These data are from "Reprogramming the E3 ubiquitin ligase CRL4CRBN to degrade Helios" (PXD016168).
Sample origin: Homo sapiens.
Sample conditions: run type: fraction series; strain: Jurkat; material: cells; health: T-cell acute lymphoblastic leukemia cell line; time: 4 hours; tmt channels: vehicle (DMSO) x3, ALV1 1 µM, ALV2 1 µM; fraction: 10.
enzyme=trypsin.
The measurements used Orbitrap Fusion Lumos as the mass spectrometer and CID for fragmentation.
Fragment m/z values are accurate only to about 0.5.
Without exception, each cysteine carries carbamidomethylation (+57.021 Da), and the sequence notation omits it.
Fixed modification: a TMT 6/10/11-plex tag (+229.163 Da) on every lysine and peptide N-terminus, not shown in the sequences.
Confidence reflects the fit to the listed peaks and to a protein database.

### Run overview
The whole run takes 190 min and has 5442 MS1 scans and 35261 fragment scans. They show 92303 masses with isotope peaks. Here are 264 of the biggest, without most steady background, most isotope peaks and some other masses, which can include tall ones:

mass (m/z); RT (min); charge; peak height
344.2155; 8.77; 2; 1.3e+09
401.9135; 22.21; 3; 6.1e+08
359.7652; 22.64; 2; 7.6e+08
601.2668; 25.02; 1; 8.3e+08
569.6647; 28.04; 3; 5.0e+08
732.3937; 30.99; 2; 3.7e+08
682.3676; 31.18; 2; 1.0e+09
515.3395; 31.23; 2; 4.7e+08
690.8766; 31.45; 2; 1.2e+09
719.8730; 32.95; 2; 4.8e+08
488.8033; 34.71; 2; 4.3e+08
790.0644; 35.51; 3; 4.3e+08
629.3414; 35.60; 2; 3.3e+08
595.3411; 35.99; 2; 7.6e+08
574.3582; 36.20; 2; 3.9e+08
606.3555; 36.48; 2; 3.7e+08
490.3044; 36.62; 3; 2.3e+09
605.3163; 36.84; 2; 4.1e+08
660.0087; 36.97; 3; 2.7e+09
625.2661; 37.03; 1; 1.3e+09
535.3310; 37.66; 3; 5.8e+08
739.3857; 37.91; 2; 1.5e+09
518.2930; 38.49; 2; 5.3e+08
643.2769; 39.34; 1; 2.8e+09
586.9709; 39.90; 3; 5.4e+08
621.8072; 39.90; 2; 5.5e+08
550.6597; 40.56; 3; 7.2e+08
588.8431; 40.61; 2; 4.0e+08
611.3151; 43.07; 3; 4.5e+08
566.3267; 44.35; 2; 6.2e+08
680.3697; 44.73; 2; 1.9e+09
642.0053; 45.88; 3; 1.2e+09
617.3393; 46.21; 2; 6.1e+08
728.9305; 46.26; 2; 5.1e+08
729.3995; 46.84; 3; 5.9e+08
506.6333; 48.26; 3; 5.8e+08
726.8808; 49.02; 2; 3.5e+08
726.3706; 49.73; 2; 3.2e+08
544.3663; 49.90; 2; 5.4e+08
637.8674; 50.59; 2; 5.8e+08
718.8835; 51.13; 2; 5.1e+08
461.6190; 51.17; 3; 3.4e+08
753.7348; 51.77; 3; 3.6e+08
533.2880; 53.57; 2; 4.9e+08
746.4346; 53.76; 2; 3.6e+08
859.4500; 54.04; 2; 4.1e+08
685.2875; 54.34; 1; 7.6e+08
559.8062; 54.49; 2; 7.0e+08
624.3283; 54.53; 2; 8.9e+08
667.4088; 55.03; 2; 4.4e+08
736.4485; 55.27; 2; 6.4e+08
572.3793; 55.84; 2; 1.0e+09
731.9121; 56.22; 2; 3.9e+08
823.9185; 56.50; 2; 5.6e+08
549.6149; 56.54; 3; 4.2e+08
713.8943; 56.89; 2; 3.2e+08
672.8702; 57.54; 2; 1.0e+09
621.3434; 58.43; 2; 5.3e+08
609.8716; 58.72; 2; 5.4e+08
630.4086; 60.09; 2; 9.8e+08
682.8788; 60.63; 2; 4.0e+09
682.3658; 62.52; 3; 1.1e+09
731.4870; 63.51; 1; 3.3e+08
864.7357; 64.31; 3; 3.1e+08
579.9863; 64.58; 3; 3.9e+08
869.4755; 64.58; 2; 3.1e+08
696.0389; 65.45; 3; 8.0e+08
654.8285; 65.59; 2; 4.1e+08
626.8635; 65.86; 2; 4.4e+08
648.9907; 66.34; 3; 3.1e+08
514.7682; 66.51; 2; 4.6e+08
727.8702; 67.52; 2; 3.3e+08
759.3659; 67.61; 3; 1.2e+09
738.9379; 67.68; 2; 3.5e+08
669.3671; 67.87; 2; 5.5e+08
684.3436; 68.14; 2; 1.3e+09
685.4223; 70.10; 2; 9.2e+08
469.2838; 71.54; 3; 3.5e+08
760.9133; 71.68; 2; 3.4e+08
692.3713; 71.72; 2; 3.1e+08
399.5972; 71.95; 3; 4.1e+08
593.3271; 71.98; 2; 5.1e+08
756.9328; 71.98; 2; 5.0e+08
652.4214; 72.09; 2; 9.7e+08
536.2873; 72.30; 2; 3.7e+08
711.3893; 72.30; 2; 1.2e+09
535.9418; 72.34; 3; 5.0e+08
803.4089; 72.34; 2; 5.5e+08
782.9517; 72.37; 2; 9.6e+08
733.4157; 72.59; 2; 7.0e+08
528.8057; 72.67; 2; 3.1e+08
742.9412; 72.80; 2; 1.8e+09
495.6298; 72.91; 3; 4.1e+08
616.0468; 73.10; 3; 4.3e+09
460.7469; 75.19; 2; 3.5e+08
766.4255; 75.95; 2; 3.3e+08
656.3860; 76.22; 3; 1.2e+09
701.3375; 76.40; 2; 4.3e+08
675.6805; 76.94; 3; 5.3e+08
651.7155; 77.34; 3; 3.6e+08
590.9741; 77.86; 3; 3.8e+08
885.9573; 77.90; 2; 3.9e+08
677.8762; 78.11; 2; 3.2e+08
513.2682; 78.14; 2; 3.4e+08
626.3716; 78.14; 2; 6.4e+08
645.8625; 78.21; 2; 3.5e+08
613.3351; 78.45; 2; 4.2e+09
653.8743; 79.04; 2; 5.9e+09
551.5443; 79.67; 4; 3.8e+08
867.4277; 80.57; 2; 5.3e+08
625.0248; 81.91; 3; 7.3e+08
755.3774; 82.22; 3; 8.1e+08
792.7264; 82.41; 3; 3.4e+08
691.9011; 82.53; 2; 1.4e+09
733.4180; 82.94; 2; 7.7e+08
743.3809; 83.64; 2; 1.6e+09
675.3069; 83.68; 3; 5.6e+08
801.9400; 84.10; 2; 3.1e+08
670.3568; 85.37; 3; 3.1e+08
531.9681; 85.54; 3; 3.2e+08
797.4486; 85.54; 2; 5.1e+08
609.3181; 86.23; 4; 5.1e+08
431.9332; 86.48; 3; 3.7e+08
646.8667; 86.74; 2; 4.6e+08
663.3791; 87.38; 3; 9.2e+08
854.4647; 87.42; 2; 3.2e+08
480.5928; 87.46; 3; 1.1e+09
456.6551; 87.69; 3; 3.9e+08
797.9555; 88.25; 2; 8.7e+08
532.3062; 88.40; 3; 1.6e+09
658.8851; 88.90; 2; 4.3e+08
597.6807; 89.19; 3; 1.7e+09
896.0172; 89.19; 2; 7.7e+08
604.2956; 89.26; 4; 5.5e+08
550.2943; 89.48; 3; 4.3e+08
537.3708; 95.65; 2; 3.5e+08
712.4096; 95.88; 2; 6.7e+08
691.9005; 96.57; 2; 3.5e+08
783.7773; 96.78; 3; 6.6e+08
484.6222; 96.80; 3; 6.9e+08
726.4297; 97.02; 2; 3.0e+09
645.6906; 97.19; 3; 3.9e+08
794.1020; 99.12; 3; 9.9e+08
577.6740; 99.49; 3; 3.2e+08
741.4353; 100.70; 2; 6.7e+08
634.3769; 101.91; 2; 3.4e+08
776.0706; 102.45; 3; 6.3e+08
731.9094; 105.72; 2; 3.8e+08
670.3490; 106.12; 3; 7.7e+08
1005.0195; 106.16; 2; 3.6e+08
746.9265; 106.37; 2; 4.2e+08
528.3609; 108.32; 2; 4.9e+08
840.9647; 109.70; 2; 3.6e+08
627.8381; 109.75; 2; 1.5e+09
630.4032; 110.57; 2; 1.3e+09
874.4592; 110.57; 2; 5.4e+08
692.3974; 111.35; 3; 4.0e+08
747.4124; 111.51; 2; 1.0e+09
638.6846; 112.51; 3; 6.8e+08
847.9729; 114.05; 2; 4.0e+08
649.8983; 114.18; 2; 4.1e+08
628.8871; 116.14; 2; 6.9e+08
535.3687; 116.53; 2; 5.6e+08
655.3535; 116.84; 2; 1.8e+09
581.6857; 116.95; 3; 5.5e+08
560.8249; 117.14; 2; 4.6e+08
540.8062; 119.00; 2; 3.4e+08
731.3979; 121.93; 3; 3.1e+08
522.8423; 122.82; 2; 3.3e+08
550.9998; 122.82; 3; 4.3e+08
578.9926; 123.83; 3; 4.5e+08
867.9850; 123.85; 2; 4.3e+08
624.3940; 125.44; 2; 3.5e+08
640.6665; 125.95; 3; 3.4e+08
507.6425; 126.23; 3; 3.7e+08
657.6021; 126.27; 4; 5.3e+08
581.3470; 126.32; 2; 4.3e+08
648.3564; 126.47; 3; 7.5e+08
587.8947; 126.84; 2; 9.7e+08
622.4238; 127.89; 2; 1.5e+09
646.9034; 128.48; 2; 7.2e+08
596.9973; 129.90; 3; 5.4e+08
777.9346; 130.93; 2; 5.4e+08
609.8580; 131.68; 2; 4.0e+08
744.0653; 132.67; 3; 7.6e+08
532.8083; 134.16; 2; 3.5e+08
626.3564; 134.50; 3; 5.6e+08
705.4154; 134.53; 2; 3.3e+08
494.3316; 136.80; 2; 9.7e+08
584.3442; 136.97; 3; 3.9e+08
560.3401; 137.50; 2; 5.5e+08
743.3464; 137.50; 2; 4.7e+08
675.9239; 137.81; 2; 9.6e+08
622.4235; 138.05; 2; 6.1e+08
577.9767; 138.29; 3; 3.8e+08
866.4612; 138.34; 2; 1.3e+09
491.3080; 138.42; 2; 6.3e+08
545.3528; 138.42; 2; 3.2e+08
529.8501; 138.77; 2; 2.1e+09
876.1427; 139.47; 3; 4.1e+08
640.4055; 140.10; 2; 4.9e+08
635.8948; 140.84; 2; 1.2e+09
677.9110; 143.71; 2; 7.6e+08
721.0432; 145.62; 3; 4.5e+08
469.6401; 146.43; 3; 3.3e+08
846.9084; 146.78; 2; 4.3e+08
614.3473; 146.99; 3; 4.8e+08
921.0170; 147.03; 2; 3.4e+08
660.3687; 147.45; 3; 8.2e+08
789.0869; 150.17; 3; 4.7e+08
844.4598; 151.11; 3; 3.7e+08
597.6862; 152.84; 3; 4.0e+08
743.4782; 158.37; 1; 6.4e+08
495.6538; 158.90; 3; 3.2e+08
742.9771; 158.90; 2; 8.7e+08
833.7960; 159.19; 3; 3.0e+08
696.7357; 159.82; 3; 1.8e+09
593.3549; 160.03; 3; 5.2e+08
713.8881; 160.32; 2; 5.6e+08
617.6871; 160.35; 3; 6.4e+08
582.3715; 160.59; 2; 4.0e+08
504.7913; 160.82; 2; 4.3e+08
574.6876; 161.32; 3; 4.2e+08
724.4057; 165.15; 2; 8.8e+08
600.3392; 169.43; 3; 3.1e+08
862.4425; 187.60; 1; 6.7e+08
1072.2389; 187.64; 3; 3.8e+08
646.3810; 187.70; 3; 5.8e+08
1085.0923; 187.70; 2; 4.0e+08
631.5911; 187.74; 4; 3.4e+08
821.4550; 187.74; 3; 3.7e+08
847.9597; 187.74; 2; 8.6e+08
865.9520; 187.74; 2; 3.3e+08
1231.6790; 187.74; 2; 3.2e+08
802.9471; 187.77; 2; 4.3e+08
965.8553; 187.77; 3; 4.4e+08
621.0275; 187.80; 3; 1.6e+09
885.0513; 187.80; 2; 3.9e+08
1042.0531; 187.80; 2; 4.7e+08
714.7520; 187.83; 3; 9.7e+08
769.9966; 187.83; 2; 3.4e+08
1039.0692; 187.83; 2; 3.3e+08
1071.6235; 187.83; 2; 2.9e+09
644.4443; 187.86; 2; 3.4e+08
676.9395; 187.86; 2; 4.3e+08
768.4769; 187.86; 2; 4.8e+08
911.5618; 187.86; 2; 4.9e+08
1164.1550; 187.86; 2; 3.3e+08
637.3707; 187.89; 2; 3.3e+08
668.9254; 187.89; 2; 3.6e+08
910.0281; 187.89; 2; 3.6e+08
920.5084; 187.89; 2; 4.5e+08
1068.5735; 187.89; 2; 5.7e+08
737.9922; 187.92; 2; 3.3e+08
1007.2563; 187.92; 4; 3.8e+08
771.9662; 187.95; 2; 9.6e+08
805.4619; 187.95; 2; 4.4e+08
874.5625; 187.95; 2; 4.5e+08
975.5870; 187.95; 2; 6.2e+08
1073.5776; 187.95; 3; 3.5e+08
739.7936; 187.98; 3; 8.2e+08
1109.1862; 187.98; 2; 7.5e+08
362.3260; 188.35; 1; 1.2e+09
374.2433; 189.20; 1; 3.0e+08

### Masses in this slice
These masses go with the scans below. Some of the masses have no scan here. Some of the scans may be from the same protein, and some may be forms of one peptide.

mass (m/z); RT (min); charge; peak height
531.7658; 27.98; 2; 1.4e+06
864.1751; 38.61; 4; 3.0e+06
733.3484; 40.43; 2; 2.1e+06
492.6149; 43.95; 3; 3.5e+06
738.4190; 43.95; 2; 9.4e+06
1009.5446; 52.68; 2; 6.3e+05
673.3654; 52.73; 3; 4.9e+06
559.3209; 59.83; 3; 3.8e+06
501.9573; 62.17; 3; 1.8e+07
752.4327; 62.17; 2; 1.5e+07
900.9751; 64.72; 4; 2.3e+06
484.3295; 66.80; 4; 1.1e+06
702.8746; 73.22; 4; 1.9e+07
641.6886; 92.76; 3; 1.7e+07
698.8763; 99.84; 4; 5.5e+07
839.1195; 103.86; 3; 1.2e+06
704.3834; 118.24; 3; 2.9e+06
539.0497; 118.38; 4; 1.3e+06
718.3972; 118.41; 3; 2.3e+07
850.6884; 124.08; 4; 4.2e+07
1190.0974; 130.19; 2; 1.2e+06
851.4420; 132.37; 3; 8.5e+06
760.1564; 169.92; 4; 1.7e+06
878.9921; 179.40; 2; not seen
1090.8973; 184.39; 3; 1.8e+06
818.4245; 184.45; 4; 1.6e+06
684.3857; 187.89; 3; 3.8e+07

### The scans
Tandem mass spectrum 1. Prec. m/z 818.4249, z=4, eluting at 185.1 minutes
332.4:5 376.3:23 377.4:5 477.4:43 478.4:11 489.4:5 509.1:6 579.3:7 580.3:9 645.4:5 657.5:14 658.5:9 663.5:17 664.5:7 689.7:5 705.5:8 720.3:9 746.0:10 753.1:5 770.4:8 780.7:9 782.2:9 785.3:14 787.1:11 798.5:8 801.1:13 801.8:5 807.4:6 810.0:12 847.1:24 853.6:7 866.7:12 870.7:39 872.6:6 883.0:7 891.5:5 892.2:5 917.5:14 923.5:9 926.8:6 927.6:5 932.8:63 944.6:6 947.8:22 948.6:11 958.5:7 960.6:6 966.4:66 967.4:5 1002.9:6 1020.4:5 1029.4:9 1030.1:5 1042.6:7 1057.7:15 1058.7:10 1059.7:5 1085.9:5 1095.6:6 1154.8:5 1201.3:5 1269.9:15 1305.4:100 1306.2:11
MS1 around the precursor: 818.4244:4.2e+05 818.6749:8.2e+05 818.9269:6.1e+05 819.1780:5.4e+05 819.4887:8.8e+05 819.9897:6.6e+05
Call: TVQVPVYSEQEYQLYLHDDAWTK [99%]
Protein: DNA methyltransferase 1-associated protein 1 (DMAP1, Q9NPF5)
Peak assignments: 376.3 [y1+], 477.4 [y2+], 663.5 [y3+], 332.4 [y3++], 810.0 [y11++], 657.5 [b4+], 853.6 [b6+], 1029.4 [b15++], 645.4 [y3-H2O+], 801.1 [y11-H2O++ or y17-H2O+++], 377.4 [y1+ isotope], 478.4 [y2+ isotope], 664.5 [y3+ isotope]

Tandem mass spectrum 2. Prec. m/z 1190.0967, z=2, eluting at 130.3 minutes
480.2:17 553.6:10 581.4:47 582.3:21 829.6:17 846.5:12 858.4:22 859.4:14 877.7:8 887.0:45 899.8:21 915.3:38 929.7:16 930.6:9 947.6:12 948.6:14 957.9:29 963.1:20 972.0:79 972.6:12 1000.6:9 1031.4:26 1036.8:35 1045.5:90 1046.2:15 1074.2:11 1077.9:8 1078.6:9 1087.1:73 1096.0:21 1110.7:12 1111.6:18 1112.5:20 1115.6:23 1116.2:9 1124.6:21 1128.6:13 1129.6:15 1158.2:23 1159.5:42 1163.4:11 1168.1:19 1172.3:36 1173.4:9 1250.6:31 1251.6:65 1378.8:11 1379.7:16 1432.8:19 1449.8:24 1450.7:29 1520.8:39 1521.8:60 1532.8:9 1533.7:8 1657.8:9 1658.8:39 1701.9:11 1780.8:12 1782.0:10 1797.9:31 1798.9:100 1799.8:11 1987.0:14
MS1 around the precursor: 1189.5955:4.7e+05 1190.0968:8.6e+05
Call: YSTPPATSTDQAAHN[Deamidated]GLFTGL [70%]; or YSTPPATSTDQ[Deamidated]AAHNGLFTGL [20%]
Protein: Vacuolar fusion protein MON1 homolog B (MON1B, Q7L1V2)
Peak assignments under the best match: 859.4 [y8+], 1129.6 [y11+], 1432.8 [y14+], 1533.7 [y15+], 1701.9 [y17+], 1798.9 [y18+], 1987.0 [y20+], 480.2 [b2+], 581.4 [b3+], 846.5 [b6+], 947.6 [b7+], 1250.6 [b10+], 1378.8 [b11+], 1449.8 [b12+], 1520.8 [b13+], 1657.8 [b14+], 829.6 [b14++], 887.0 [b15++], 972.0 [b17++], 1045.5 [b18++], 1096.0 [b19++], 1124.6 [b20++], 1111.6 [y11-H2O+], 1112.5 [y11-NH3+], 1780.8 [y18-H2O+], 582.3 [b3+ isotope], 1782.0 [y18-H2O+ isotope], 1799.8 [y18+ isotope]

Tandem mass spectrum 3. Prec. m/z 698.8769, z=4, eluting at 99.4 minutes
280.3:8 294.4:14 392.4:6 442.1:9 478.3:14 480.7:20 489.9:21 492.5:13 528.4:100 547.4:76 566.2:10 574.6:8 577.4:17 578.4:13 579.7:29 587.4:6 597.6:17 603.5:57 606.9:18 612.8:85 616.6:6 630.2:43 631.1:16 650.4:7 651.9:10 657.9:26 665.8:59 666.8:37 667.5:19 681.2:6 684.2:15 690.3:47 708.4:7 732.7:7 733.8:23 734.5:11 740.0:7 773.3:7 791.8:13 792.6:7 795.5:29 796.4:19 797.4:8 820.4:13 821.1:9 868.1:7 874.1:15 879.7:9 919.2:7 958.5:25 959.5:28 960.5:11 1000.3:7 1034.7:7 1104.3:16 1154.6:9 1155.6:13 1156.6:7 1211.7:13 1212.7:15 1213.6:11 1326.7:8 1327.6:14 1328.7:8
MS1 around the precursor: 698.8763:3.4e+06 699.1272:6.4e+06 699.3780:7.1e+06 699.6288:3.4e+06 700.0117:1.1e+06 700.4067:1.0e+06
Call: KPVVTFQAHDGPVYSMVSTDR [99%]
Protein: THO complex subunit 6 (THOC6, Q86W42)
Peak assignments: 478.3 [y4+], 577.4 [y5+], 708.4 [y6+], 795.5 [y7+], 958.5 [y8+], 1154.6 [y10+], 1211.7 [y11+], 1326.7 [y12+], 732.7 [y13++], 587.4 [b1+], 294.4 [b1++], 392.4 [b3++], 442.1 [b4++], 492.5 [b5++], 566.2 [b6++], 630.2 [b7++], 665.8 [b8++], 791.8 [b10++], 528.4 [b10+++], 820.4 [b11++], 547.4 [b11+++], 579.7 [b12+++], 612.8 [b13+++], 597.6 [y11-H2O++], 796.4 [y7+ isotope]

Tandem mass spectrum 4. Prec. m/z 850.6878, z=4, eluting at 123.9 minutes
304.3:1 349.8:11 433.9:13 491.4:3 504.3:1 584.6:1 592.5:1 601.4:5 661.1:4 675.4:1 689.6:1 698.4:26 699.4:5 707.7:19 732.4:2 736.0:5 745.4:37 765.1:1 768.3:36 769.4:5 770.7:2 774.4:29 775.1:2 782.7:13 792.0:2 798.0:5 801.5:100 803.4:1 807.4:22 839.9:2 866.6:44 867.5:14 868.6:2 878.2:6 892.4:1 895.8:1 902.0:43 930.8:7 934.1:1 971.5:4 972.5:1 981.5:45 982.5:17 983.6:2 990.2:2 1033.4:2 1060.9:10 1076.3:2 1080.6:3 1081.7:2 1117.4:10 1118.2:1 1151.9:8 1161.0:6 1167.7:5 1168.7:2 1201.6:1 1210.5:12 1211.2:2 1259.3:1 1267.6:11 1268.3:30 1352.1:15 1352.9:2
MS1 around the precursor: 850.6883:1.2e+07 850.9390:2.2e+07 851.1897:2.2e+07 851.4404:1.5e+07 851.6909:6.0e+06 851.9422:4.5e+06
Call: RLEWLQQHGGEPAAGPYLSVDPAPPAEER [99%]
Protein: Deoxyhypusine hydroxylase (DOHH, Q9BU89)
Peak assignments: 601.4 [y5+], 698.4 [y6+], 349.8 [y6++], 866.6 [y8+], 433.9 [y8++], 981.5 [y9+], 491.4 [y9++], 1080.6 [y10+], 1167.7 [y11+], 661.1 [b8++], 902.0 [b14++], 930.8 [b15++], 1060.9 [b17++], 707.7 [b17+++], 1117.4 [b18++], 745.4 [b18+++], 1161.0 [b19++], 774.4 [b19+++], 1210.5 [b20++], 807.4 [b20+++], 1267.6 [b21++], 1352.1 [b23++], 990.2 [b26+++], 782.7 [b11++ or y23+++], 699.4 [y6+ isotope], 867.5 [y8+ isotope], 982.5 [y9+ isotope], 1081.7 [y10+ isotope], 1168.7 [y11+ isotope]

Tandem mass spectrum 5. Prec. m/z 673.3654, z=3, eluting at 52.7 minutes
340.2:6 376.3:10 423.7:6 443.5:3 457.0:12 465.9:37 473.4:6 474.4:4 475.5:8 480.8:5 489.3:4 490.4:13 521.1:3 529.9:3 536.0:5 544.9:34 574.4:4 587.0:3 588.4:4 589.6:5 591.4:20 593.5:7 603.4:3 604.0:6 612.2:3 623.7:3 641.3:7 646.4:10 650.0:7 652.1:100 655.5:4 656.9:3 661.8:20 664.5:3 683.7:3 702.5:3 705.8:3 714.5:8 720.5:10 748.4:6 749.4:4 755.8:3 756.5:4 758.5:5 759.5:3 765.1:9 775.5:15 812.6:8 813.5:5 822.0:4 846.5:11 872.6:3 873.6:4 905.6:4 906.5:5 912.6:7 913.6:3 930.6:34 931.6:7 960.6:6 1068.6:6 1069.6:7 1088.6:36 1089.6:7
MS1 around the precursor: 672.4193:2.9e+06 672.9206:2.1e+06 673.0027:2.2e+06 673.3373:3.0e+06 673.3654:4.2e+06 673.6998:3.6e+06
Call: TSDIEANQPLETNK [99%]
Protein: UBAP1-MVB12-associated (UMA)-domain containing protein 1 (UMAD1, C9J7I0)
Peak assignments: 376.3 [y1+], 490.4 [y2+], 591.4 [y3+], 720.5 [y4+], 930.6 [y6+], 465.9 [y6++], 529.9 [y7++], 587.0 [y8++], 646.4 [b4+], 775.5 [b5+], 846.5 [b6+], 960.6 [b7+], 480.8 [b7++], 1088.6 [b8+], 544.9 [b8++], 765.1 [b12++], 822.0 [b13++], 473.4 [y2-NH3+], 702.5 [y4-H2O+], 912.6 [y6-H2O+], 931.6 [y6+ isotope], 1089.6 [b8+ isotope]

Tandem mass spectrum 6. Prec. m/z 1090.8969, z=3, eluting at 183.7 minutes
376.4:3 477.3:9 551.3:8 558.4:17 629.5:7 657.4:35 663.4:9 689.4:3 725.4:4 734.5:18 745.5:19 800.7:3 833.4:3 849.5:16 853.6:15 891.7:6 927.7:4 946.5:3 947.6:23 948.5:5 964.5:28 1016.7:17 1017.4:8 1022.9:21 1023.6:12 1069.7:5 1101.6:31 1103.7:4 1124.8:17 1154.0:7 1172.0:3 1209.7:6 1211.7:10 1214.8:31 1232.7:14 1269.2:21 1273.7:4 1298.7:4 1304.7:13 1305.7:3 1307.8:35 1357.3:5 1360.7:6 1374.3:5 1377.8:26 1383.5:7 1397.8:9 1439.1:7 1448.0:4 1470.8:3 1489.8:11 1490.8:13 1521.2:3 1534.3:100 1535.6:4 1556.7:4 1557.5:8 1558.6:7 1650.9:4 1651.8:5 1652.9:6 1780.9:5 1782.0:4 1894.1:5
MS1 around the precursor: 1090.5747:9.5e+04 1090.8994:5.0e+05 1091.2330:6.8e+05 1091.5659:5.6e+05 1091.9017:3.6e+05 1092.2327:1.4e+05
Same neutral mass as scan 1, at another charge. The peaks in common include that scan's b4+, b6+, y1+, y2+ and y3+.
Call: TVQVPVYSEQEYQLYLHDDAWTK [99%]
Protein: DNA methyltransferase 1-associated protein 1 (DMAP1, Q9NPF5)
Peak assignments: 376.4 [y1+], 477.3 [y2+], 663.4 [y3+], 734.5 [y4+], 849.5 [y5+], 964.5 [y6+], 1101.6 [y7+], 551.3 [y7++], 1214.8 [y8+], 1377.8 [y9+], 689.4 [y9++], 1490.8 [y10+], 891.7 [y12++], 1209.7 [y17++], 1307.8 [y19++], 1357.3 [y20++], 1470.8 [y22++], 558.4 [b3+], 657.4 [b4+], 853.6 [b6+], 1016.7 [b7+], 1103.7 [b8+], 1232.7 [b9+], 1489.8 [b11+], 745.5 [b11++], 1652.9 [b12+], 1780.9 [b13+], 1894.1 [b14+], 1154.0 [b17++], 1211.7 [b18++], 1269.2 [b19++], 1304.7 [b20++], 1397.8 [b21++], 946.5 [y6-H2O+], 1298.7 [y19-H2O++], 629.5 [a4+]

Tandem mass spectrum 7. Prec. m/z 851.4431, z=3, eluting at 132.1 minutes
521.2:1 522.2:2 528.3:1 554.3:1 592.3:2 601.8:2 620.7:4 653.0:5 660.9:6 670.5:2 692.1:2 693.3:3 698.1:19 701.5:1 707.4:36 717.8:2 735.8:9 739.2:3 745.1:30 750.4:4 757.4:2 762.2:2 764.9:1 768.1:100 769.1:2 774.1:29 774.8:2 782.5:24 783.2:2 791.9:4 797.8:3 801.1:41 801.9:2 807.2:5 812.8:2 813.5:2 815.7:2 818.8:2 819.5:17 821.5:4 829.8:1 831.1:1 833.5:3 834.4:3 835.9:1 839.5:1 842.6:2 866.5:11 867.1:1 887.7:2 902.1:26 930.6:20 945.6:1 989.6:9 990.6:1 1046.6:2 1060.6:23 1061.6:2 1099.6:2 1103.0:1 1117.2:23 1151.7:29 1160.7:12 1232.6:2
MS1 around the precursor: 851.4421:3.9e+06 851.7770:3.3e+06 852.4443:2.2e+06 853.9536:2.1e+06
Compared with scan 4, the neutral mass is about 847.41 Da lighter. Recurring here: scan 4's b8++, b14++, b15++, b17++, b17+++, b18++, b18+++ and b19++.
Call: RLEWLQQHGGEPAAGPYLSVD [99%]
Protein: Deoxyhypusine hydroxylase (DOHH, Q9BU89)
Peak assignments: 693.3 [y6+], 750.4 [y7+], 821.5 [y8+], 989.6 [y10+], 660.9 [b8++], 782.5 [b11++], 866.5 [b13++], 902.1 [b14++], 930.6 [b15++], 1060.6 [b17++], 707.4 [b17+++], 1117.2 [b18++], 745.1 [b18+++], 1160.7 [b19++], 1151.7 [b19-H2O++], 990.6 [y10+ isotope]

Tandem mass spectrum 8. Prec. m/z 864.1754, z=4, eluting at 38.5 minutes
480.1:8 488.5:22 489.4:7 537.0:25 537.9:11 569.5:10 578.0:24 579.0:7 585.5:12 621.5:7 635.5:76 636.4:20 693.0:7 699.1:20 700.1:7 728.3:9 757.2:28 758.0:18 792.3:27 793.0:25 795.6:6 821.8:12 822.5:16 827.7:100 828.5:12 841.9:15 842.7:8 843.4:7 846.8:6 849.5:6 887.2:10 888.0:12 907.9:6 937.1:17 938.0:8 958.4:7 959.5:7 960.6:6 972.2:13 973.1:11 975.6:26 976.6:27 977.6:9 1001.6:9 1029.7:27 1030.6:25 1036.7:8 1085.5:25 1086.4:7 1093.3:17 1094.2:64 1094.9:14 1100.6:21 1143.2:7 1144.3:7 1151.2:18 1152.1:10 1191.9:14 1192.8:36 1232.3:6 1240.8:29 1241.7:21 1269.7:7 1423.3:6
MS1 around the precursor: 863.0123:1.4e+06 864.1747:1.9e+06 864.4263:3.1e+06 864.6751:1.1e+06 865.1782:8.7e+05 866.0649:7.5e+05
Call: RPQYSNPPVQGEVMEGADN[Deamidated]QGAGEQGRPVR [55%]; or RPQYSNPPVQGEVMEGADNQGAGEQ[Deamidated]GRPVR [25%]; or RPQYSNPPVQGEVMEGADNQ[Deamidated]GAGEQGRPVR [10%]
Localization is not certain.
Protein: Y-box-binding protein 1 (YBX1, P67809)
Peak assignments under the best match: 578.0 [y11++], 1269.7 [y12+], 693.0 [y13++], 757.2 [y15++], 887.2 [y17++], 1029.7 [y20++], 1143.2 [y22++], 1191.9 [y23++], 975.6 [b6+], 488.5 [b6++], 537.0 [b7++], 585.5 [b8++], 699.1 [b10++], 792.3 [b12++], 843.4 [b5-H2O+]

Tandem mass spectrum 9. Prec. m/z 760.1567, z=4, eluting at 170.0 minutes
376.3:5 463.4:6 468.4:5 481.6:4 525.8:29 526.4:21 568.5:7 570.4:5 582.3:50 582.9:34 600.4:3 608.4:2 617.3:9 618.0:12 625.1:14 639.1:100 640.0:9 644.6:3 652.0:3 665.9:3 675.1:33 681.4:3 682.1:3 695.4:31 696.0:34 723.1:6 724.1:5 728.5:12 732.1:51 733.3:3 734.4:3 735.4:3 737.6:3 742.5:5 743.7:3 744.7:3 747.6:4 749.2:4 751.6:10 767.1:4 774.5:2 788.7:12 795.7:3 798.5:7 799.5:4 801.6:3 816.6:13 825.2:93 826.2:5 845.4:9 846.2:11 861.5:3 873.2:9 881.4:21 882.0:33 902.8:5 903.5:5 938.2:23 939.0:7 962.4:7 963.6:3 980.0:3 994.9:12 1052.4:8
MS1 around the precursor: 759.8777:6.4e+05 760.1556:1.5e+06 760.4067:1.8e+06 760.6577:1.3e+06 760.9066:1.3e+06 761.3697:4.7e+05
Call: IVGAPMHDLLLWNN[Deamidated]ATVTTCHSK [80%]; or IVGAPMHDLLLWN[Deamidated]NATVTTCHSK [15%]
Localization is not certain.
Protein: C-1-tetrahydrofolate synthase, cytoplasmic (MTHFD1, P11586)
Peak assignments under the best match: 376.3 [y1+], 463.4 [y2+], 600.4 [y3+], 861.5 [y5+], 962.4 [y6+], 617.3 [y9++], 675.1 [y10++], 732.1 [y11++], 825.2 [y12++], 881.4 [y13++], 938.2 [y14++], 994.9 [y15++], 1052.4 [y16++], 570.4 [b4+], 798.5 [b6+], 525.8 [b8++], 639.1 [b10++], 695.4 [b11++], 788.7 [b12++], 845.4 [b13++], 799.5 [b6+ isotope], 963.6 [y6+ isotope]

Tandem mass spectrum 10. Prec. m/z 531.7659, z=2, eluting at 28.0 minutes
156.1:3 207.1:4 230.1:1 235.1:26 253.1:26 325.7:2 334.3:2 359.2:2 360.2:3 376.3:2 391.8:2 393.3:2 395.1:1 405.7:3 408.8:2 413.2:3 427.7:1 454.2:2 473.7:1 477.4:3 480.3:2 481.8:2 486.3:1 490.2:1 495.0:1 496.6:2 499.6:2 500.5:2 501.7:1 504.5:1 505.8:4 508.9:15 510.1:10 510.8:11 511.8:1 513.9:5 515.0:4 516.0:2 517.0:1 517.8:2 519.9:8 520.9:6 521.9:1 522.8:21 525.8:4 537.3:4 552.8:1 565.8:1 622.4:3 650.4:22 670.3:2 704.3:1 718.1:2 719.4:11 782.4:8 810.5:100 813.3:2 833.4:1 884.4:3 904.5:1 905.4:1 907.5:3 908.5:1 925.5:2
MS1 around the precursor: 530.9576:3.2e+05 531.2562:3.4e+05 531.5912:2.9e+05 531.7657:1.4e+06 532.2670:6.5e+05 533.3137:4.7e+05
Call: YSGLCPH [99%]
Protein: C-1-tetrahydrofolate synthase, cytoplasmic (MTHFD1, P11586)
Peak assignments: 156.1 [y1+], 253.1 [y2+], 413.2 [y3+], 670.3 [y6+], 393.3 [b1+], 537.3 [b3+], 650.4 [b4+], 810.5 [b5+], 907.5 [b6+], 235.1 [y2-H2O+], 622.4 [a4+], 782.4 [a5+], 522.8 [p-H2O++], 908.5 [b6+ isotope]

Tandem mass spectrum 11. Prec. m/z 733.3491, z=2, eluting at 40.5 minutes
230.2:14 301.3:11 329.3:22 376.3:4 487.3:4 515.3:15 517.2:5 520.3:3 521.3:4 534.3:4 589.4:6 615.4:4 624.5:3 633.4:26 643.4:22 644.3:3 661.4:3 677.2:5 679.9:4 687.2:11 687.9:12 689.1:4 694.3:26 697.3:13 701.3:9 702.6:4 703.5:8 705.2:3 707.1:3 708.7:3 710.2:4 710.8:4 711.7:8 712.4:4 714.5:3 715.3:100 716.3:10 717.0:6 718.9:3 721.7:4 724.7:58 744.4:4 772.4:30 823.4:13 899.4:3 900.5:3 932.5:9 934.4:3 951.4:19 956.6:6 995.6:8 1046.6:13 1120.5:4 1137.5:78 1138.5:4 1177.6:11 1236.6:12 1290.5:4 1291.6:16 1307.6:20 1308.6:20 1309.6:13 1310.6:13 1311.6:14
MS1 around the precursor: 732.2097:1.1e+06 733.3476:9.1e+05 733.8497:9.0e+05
Call: VWQECNMNR [99%]
Protein: Mediator of RNA polymerase II transcription subunit 13 (MED13, Q9UHV7)
Peak assignments: 534.3 [y4+], 694.3 [y5+], 823.4 [y6+], 951.4 [y7+], 1137.5 [y8+], 329.3 [b1+], 515.3 [b2+], 643.4 [b3+], 772.4 [b4+], 932.5 [b5+], 1046.6 [b6+], 1177.6 [b7+], 1291.6 [b8+], 517.2 [y4-NH3+], 677.2 [y5-NH3+], 934.4 [y7-NH3+], 1120.5 [y8-NH3+], 301.3 [a1+], 487.3 [a2+], 615.4 [a3+], 744.4 [a4+], 724.7 [p-H2O++], 644.3 [b3+ isotope], 1138.5 [y8+ isotope]

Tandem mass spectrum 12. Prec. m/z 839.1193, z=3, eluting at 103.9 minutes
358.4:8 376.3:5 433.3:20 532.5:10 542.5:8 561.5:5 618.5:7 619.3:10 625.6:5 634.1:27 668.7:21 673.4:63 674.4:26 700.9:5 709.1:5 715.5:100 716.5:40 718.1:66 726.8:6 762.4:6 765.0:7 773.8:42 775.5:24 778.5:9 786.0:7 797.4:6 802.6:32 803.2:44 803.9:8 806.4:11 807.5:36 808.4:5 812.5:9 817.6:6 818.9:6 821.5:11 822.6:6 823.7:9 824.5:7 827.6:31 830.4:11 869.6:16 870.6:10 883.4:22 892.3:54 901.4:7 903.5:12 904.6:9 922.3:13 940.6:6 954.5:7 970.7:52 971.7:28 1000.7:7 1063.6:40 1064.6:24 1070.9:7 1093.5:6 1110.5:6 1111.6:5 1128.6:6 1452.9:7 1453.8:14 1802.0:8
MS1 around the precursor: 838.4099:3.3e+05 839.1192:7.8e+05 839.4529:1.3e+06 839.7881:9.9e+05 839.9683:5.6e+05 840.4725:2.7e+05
Call: QALMPVTPQASVCTSPGQGK [99%]
Protein: Serine/threonine-protein kinase D3 (PRKD3, O94806)
Peak assignments: 376.3 [y1+], 433.3 [y2+], 561.5 [y3+], 618.5 [y4+], 715.5 [y5+], 802.6 [y6+], 903.5 [y7+], 1063.6 [y8+], 532.5 [y8++], 773.8 [y13++], 922.3 [y16++], 542.5 [b3+], 673.4 [b4+], 869.6 [b6+], 970.7 [b7+], 634.1 [b10++], 1452.9 [b12+], 726.8 [b12++], 668.7 [b11-H2O++], 718.1 [b12-H2O++], 892.3 [b15-H2O++], 940.6 [b16-H2O++], 358.4 [b1+ or y1-H2O+], 674.4 [b4+ isotope], 716.5 [y5+ isotope], 870.6 [b6+ isotope], 971.7 [b7+ isotope], 1064.6 [y8+ isotope]

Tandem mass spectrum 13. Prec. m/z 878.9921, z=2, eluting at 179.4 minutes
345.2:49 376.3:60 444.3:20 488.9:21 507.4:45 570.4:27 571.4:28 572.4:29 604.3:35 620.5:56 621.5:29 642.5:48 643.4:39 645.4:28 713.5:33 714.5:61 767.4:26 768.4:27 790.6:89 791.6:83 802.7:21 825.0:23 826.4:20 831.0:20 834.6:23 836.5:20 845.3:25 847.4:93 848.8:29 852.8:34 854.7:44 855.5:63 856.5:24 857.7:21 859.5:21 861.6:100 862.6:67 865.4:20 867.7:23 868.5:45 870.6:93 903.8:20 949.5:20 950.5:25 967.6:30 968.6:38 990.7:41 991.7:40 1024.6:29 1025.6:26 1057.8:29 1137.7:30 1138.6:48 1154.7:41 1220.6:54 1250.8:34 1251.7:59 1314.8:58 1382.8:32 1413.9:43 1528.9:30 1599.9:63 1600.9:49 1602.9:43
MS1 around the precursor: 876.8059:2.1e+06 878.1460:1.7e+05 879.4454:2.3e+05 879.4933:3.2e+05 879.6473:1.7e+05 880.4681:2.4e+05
Call: DVCYSIGLIMK [99%]
Protein: F-box only protein 21 (FBXO21, O94952)
Peak assignments: 376.3 [y1+], 507.4 [y2+], 620.5 [y3+], 790.6 [y5+], 903.8 [y6+], 990.7 [y7+], 345.2 [b1+], 444.3 [b2+], 604.3 [b3+], 767.4 [b4+], 967.6 [b6+], 1024.6 [b7+], 1137.7 [b8+], 1250.8 [b9+], 836.5 [b5-H2O+], 949.5 [b6-H2O+], 621.5 [y3+ isotope]

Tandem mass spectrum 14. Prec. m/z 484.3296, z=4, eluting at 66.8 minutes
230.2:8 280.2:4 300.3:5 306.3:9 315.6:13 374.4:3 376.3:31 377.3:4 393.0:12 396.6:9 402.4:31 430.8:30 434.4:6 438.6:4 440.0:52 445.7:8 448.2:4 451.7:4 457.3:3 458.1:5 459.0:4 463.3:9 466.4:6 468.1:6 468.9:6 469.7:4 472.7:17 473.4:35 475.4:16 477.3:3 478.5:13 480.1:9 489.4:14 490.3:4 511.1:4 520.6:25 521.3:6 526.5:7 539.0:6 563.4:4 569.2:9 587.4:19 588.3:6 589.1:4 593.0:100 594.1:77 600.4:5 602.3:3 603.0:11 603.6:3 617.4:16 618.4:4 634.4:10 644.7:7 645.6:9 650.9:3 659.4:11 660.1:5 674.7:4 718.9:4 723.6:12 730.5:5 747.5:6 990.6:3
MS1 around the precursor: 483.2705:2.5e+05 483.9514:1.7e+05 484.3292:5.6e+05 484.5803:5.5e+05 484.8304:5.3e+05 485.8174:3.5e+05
Call: KKPYIQLK [99%]
Protein: Ubiquitin carboxyl-terminal hydrolase 15 (USP15, Q9Y4E8)
Peak assignments: 376.3 [y1+], 489.4 [y2+], 617.4 [y3+], 730.5 [y4+], 990.6 [y6+], 587.4 [b1+], 603.0 [b4++], 402.4 [b4+++], 659.4 [b5++], 440.0 [b5+++], 723.6 [b6++], 520.6 [b7+++], 480.1 [p-H2O++++], 377.3 [y1+ isotope], 490.3 [y2+ isotope], 588.3 [b1+ isotope], 618.4 [y3+ isotope]

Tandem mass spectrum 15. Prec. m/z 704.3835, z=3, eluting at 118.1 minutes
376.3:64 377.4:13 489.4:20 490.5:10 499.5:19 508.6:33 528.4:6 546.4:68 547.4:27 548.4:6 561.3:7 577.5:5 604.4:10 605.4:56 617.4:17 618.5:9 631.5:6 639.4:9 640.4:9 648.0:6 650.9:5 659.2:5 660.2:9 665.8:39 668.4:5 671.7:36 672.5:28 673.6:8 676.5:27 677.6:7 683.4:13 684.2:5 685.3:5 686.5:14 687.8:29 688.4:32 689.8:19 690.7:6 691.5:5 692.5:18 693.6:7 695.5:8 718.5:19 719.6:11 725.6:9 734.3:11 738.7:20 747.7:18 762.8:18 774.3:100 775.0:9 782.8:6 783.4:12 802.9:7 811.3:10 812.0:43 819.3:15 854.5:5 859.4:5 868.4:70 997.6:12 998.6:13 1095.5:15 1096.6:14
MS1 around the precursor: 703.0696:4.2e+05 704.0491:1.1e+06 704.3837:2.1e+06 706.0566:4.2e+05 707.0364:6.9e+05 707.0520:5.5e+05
Call: none found

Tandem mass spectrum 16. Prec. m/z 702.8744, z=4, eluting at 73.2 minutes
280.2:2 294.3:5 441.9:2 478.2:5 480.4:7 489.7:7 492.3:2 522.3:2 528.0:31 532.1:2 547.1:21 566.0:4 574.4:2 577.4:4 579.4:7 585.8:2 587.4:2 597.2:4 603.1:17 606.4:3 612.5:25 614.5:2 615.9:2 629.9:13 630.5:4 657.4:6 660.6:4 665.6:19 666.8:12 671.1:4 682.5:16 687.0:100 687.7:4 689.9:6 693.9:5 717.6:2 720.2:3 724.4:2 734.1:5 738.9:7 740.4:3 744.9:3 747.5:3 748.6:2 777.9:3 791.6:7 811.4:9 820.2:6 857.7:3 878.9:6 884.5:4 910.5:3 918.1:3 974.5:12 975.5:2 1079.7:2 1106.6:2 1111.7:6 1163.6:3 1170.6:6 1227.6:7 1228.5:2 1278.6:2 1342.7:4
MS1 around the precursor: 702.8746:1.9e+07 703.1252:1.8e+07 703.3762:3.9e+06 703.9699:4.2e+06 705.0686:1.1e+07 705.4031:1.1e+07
Relative to scan 3, this peptide measures about 15.99 Da heavier. Shared peaks include scan 3's b8++, b10++, b10+++, b11++, b11+++, b13+++, y4+ and y5+. Moved by the same mass: scan 3's y6+ to 724.4, y7+ to 811.4, y8+ to 974.5, y10+ to 1170.6, y11+ to 1227.6.
Call: KPVVTFQAHDGPVYSM[Oxidation]VSTDR [99%]
Protein: THO complex subunit 6 (THOC6, Q86W42)
Peak assignments: 478.2 [y4+], 577.4 [y5+], 724.4 [y6+], 811.4 [y7+], 974.5 [y8+], 1170.6 [y10+], 585.8 [y10++], 1227.6 [y11+], 1342.7 [y12+], 740.4 [y13++], 1111.7 [y20++], 587.4 [b1+], 566.0 [b6++], 629.9 [b7++], 665.6 [b8++], 734.1 [b9++], 791.6 [b10++], 528.0 [b10+++], 820.2 [b11++], 547.1 [b11+++], 918.1 [b13++], 612.5 [b13+++], 975.5 [y8+ isotope], 1228.5 [y11+ isotope]

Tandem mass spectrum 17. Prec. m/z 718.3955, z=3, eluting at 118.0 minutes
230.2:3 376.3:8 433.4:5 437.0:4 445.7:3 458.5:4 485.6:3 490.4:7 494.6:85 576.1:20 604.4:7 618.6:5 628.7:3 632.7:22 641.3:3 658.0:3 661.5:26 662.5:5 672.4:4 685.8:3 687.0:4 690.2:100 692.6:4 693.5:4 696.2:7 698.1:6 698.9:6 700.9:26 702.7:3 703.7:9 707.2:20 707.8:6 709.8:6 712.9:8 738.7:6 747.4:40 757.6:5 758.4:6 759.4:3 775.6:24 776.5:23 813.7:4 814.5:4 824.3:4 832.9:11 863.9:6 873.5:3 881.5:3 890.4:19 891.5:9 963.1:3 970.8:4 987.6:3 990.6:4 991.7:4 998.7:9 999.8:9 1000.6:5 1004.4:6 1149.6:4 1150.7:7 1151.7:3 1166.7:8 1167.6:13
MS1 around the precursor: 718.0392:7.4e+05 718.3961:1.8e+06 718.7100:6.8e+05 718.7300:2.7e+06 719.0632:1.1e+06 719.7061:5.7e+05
Call: LRPIYDYLDNGNNK [99%]
Protein: N-alpha-acetyltransferase 25, NatB auxiliary subunit (NAA25, Q14CX7)
Peak assignments: 376.3 [y1+], 490.4 [y2+], 604.4 [y3+], 661.5 [y4+], 890.4 [y6+], 1166.7 [y8+], 641.3 [y9++], 987.6 [b6+], 494.6 [b6++], 1150.7 [b7+], 576.1 [b7++], 632.7 [b8++], 690.2 [b9++], 832.9 [b12++], 758.4 [y5-NH3+], 873.5 [y6-NH3+], 1149.6 [y8-NH3+], 692.6 [b4-NH3+], 775.6 [y5+ or b11++], 662.5 [y4+ isotope], 759.4 [y5-NH3+ isotope], 891.5 [y6+ isotope], 1151.7 [b7+ isotope]

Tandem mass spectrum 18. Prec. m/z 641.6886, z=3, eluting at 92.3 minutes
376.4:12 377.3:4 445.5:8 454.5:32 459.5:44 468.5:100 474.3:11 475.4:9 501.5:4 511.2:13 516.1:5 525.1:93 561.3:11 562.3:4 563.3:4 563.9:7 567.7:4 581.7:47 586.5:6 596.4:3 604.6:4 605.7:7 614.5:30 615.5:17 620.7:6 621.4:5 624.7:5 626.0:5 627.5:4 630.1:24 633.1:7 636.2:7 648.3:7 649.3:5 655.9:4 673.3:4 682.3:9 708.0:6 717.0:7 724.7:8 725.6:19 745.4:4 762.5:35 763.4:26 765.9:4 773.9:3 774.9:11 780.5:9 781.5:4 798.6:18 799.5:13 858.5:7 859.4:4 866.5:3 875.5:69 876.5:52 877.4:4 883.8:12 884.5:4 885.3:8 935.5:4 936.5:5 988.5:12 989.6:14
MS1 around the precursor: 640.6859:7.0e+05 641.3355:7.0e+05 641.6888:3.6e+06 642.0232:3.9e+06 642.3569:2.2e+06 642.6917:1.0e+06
Call: LTGIPSHILNSSPSDR [99%]
Protein: Death domain-containing protein CRADD (CRADD, P78560)
Peak assignments: 474.3 [y4+], 561.3 [y5+], 648.3 [y6+], 762.5 [y7+], 875.5 [y8+], 988.5 [y9+], 501.5 [b3+], 614.5 [b4+], 798.6 [b6+], 468.5 [b7++], 525.1 [b8++], 581.7 [b9++], 682.3 [b11++], 725.6 [b12++], 745.4 [y7-NH3+], 596.4 [b4-H2O+], 780.5 [b6-H2O+], 562.3 [y5+ isotope], 781.5 [b6-H2O+ isotope]

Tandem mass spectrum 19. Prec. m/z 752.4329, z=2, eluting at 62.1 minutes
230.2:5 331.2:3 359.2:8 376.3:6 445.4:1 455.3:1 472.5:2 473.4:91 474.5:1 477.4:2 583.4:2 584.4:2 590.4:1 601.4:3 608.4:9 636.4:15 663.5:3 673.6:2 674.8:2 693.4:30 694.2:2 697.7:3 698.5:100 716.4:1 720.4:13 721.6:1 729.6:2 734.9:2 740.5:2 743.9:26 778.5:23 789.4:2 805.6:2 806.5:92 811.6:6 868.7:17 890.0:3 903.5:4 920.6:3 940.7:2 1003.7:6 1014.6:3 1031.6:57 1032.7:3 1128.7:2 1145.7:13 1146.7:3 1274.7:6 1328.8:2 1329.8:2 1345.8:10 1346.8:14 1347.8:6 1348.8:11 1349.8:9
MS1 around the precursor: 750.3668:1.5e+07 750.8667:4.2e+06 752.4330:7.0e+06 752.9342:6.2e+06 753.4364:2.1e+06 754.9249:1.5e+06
Call: ENYGLPQPK [99%]
Protein: Mitotic checkpoint serine/threonine-protein kinase BUB1 (BUB1, O43683)
Peak assignments: 376.3 [y1+], 473.4 [y2+], 601.4 [y3+], 698.5 [y4+], 811.6 [y5+], 868.7 [y6+], 1031.6 [y7+], 1145.7 [y8+], 359.2 [b1+], 636.4 [b3+], 693.4 [b4+], 806.5 [b5+], 903.5 [b6+], 583.4 [y3-H2O+], 584.4 [y3-NH3+], 789.4 [b5-NH3+], 331.2 [a1+], 445.4 [a2+], 608.4 [a3+], 778.5 [a5+], 1003.7 [a7+], 474.5 [y2+ isotope], 694.2 [b4+ isotope], 1032.7 [y7+ isotope], 1146.7 [y8+ isotope]

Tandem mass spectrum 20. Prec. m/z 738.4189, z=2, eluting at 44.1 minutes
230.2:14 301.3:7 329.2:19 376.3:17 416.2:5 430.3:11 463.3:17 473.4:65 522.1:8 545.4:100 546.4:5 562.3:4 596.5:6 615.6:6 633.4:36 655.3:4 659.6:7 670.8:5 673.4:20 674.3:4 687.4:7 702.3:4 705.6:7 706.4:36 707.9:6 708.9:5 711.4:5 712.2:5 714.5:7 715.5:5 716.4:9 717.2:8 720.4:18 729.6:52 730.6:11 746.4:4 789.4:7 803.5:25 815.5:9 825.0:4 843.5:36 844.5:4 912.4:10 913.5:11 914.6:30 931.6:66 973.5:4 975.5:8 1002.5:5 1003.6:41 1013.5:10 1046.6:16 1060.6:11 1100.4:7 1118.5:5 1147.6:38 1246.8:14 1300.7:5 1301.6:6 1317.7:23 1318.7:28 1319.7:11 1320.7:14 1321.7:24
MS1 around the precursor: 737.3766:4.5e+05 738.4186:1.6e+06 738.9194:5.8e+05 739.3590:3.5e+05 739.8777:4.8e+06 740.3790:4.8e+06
Call: VTDQGICPK [99%]
Protein: E3 ubiquitin-protein ligase TRIM41 (TRIM41, Q8WV44)
Peak assignments: 376.3 [y1+], 473.4 [y2+], 633.4 [y3+], 746.4 [y4+], 803.5 [y5+], 931.6 [y6+], 1046.6 [y7+], 1147.6 [y8+], 329.2 [b1+], 430.3 [b2+], 545.4 [b3+], 673.4 [b4+], 843.5 [b6+], 1003.6 [b7+], 914.6 [y6-NH3+], 301.3 [a1+], 815.5 [a6+], 975.5 [a7+], 729.6 [p-H2O++], 546.4 [b3+ isotope], 674.3 [b4+ isotope], 844.5 [b6+ isotope]

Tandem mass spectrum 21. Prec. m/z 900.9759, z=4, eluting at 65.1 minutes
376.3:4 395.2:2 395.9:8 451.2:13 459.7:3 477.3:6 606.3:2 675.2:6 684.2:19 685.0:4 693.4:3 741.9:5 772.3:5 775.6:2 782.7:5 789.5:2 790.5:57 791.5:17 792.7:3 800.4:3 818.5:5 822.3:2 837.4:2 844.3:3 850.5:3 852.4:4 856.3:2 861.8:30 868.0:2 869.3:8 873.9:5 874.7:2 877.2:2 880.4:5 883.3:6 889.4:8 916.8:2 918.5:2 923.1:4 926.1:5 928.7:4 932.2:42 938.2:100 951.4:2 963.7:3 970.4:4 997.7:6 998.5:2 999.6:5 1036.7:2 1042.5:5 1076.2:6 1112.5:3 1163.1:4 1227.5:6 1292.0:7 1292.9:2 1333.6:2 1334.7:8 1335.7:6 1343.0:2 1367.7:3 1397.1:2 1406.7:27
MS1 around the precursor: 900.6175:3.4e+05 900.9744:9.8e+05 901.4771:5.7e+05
Call: KKPFM[Oxidation]LDEEGDTQTEETQPSETK [99%]
Protein: Eukaryotic translation initiation factor 2 subunit 2 (EIF2S2, P20042)
Peak assignments: 376.3 [y1+], 477.3 [y2+], 606.3 [y3+], 693.4 [y4+], 790.5 [y5+], 395.9 [y5++], 918.5 [y6+], 997.7 [b11++], 1406.7 [b18++], 938.2 [b18+++], 916.8 [a2+], 861.8 [b16+++ or y13++], 932.2 [b18-H2O+++ or b18-NH3+++], 791.5 [y5+ isotope]

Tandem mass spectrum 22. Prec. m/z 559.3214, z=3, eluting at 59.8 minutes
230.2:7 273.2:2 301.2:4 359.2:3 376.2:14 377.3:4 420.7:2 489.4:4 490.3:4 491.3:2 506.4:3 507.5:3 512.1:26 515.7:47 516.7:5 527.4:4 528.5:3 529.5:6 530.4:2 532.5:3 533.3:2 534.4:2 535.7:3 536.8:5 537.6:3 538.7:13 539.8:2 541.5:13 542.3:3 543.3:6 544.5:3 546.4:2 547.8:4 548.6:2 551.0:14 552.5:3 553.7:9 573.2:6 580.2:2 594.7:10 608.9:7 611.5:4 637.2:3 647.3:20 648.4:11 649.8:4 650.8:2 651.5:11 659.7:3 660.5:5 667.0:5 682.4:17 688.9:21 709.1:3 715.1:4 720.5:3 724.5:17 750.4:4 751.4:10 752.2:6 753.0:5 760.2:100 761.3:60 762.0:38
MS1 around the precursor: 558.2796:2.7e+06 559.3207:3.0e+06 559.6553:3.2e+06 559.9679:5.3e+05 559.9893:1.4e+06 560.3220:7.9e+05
Call: no confident match

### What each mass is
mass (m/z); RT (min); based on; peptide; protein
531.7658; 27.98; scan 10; YSGLCPH; MTHFD1
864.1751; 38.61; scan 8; RPQYSNPPVQGEVMEGADN[Deamidated]QGAGEQGRPVR (site uncertain); YBX1
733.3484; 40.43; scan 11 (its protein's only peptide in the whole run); VWQECNMNR; MED13 (rests on one peptide)
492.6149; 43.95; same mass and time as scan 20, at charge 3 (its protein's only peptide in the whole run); VTDQGICPK; TRIM41 (rests on one peptide)
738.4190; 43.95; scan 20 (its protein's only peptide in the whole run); VTDQGICPK; TRIM41 (rests on one peptide)
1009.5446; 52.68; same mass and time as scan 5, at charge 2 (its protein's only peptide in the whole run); TSDIEANQPLETNK; UMAD1 (rests on one peptide)
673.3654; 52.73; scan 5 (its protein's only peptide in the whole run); TSDIEANQPLETNK; UMAD1 (rests on one peptide)
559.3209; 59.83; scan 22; not assigned; -
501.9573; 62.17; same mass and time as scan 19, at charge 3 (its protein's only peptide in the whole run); ENYGLPQPK; BUB1 (rests on one peptide)
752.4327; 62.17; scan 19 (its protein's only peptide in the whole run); ENYGLPQPK; BUB1 (rests on one peptide)
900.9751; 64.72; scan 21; KKPFM[Oxidation]LDEEGDTQTEETQPSETK; EIF2S2
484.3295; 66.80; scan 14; KKPYIQLK; USP15
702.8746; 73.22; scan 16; KPVVTFQAHDGPVYSM[Oxidation]VSTDR; THOC6
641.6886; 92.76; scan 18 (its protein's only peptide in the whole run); LTGIPSHILNSSPSDR; CRADD (rests on one peptide)
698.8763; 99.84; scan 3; KPVVTFQAHDGPVYSMVSTDR; THOC6
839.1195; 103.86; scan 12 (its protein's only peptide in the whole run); QALMPVTPQASVCTSPGQGK; PRKD3 (rests on one peptide)
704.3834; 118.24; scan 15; not assigned; -
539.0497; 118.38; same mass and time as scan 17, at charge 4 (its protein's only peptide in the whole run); LRPIYDYLDNGNNK; NAA25 (rests on one peptide)
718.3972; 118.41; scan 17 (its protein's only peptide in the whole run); LRPIYDYLDNGNNK; NAA25 (rests on one peptide)
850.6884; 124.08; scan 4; RLEWLQQHGGEPAAGPYLSVDPAPPAEER; DOHH
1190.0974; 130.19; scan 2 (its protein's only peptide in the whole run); YSTPPATSTDQAAHN[Deamidated]GLFTGL (uncertain); MON1B (rests on one peptide)
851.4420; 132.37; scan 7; RLEWLQQHGGEPAAGPYLSVD; DOHH
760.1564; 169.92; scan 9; IVGAPMHDLLLWNN[Deamidated]ATVTTCHSK (site uncertain); MTHFD1
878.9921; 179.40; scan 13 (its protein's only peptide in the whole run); DVCYSIGLIMK; FBXO21 (rests on one peptide)
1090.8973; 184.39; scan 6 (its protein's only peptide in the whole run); TVQVPVYSEQEYQLYLHDDAWTK; DMAP1 (rests on one peptide)
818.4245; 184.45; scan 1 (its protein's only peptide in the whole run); TVQVPVYSEQEYQLYLHDDAWTK; DMAP1 (rests on one peptide)
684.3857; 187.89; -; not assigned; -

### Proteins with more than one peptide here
- Scans 4 and 7: 2 peptides of Deoxyhypusine hydroxylase (DOHH, Q9BU89). These scans cover residues 128-156 of its 302 residues.
- Scans 9 and 10: 2 peptides of C-1-tetrahydrofolate synthase, cytoplasmic (MTHFD1, P11586). These scans cover residues 176-198 and 687-693 of its 935 residues.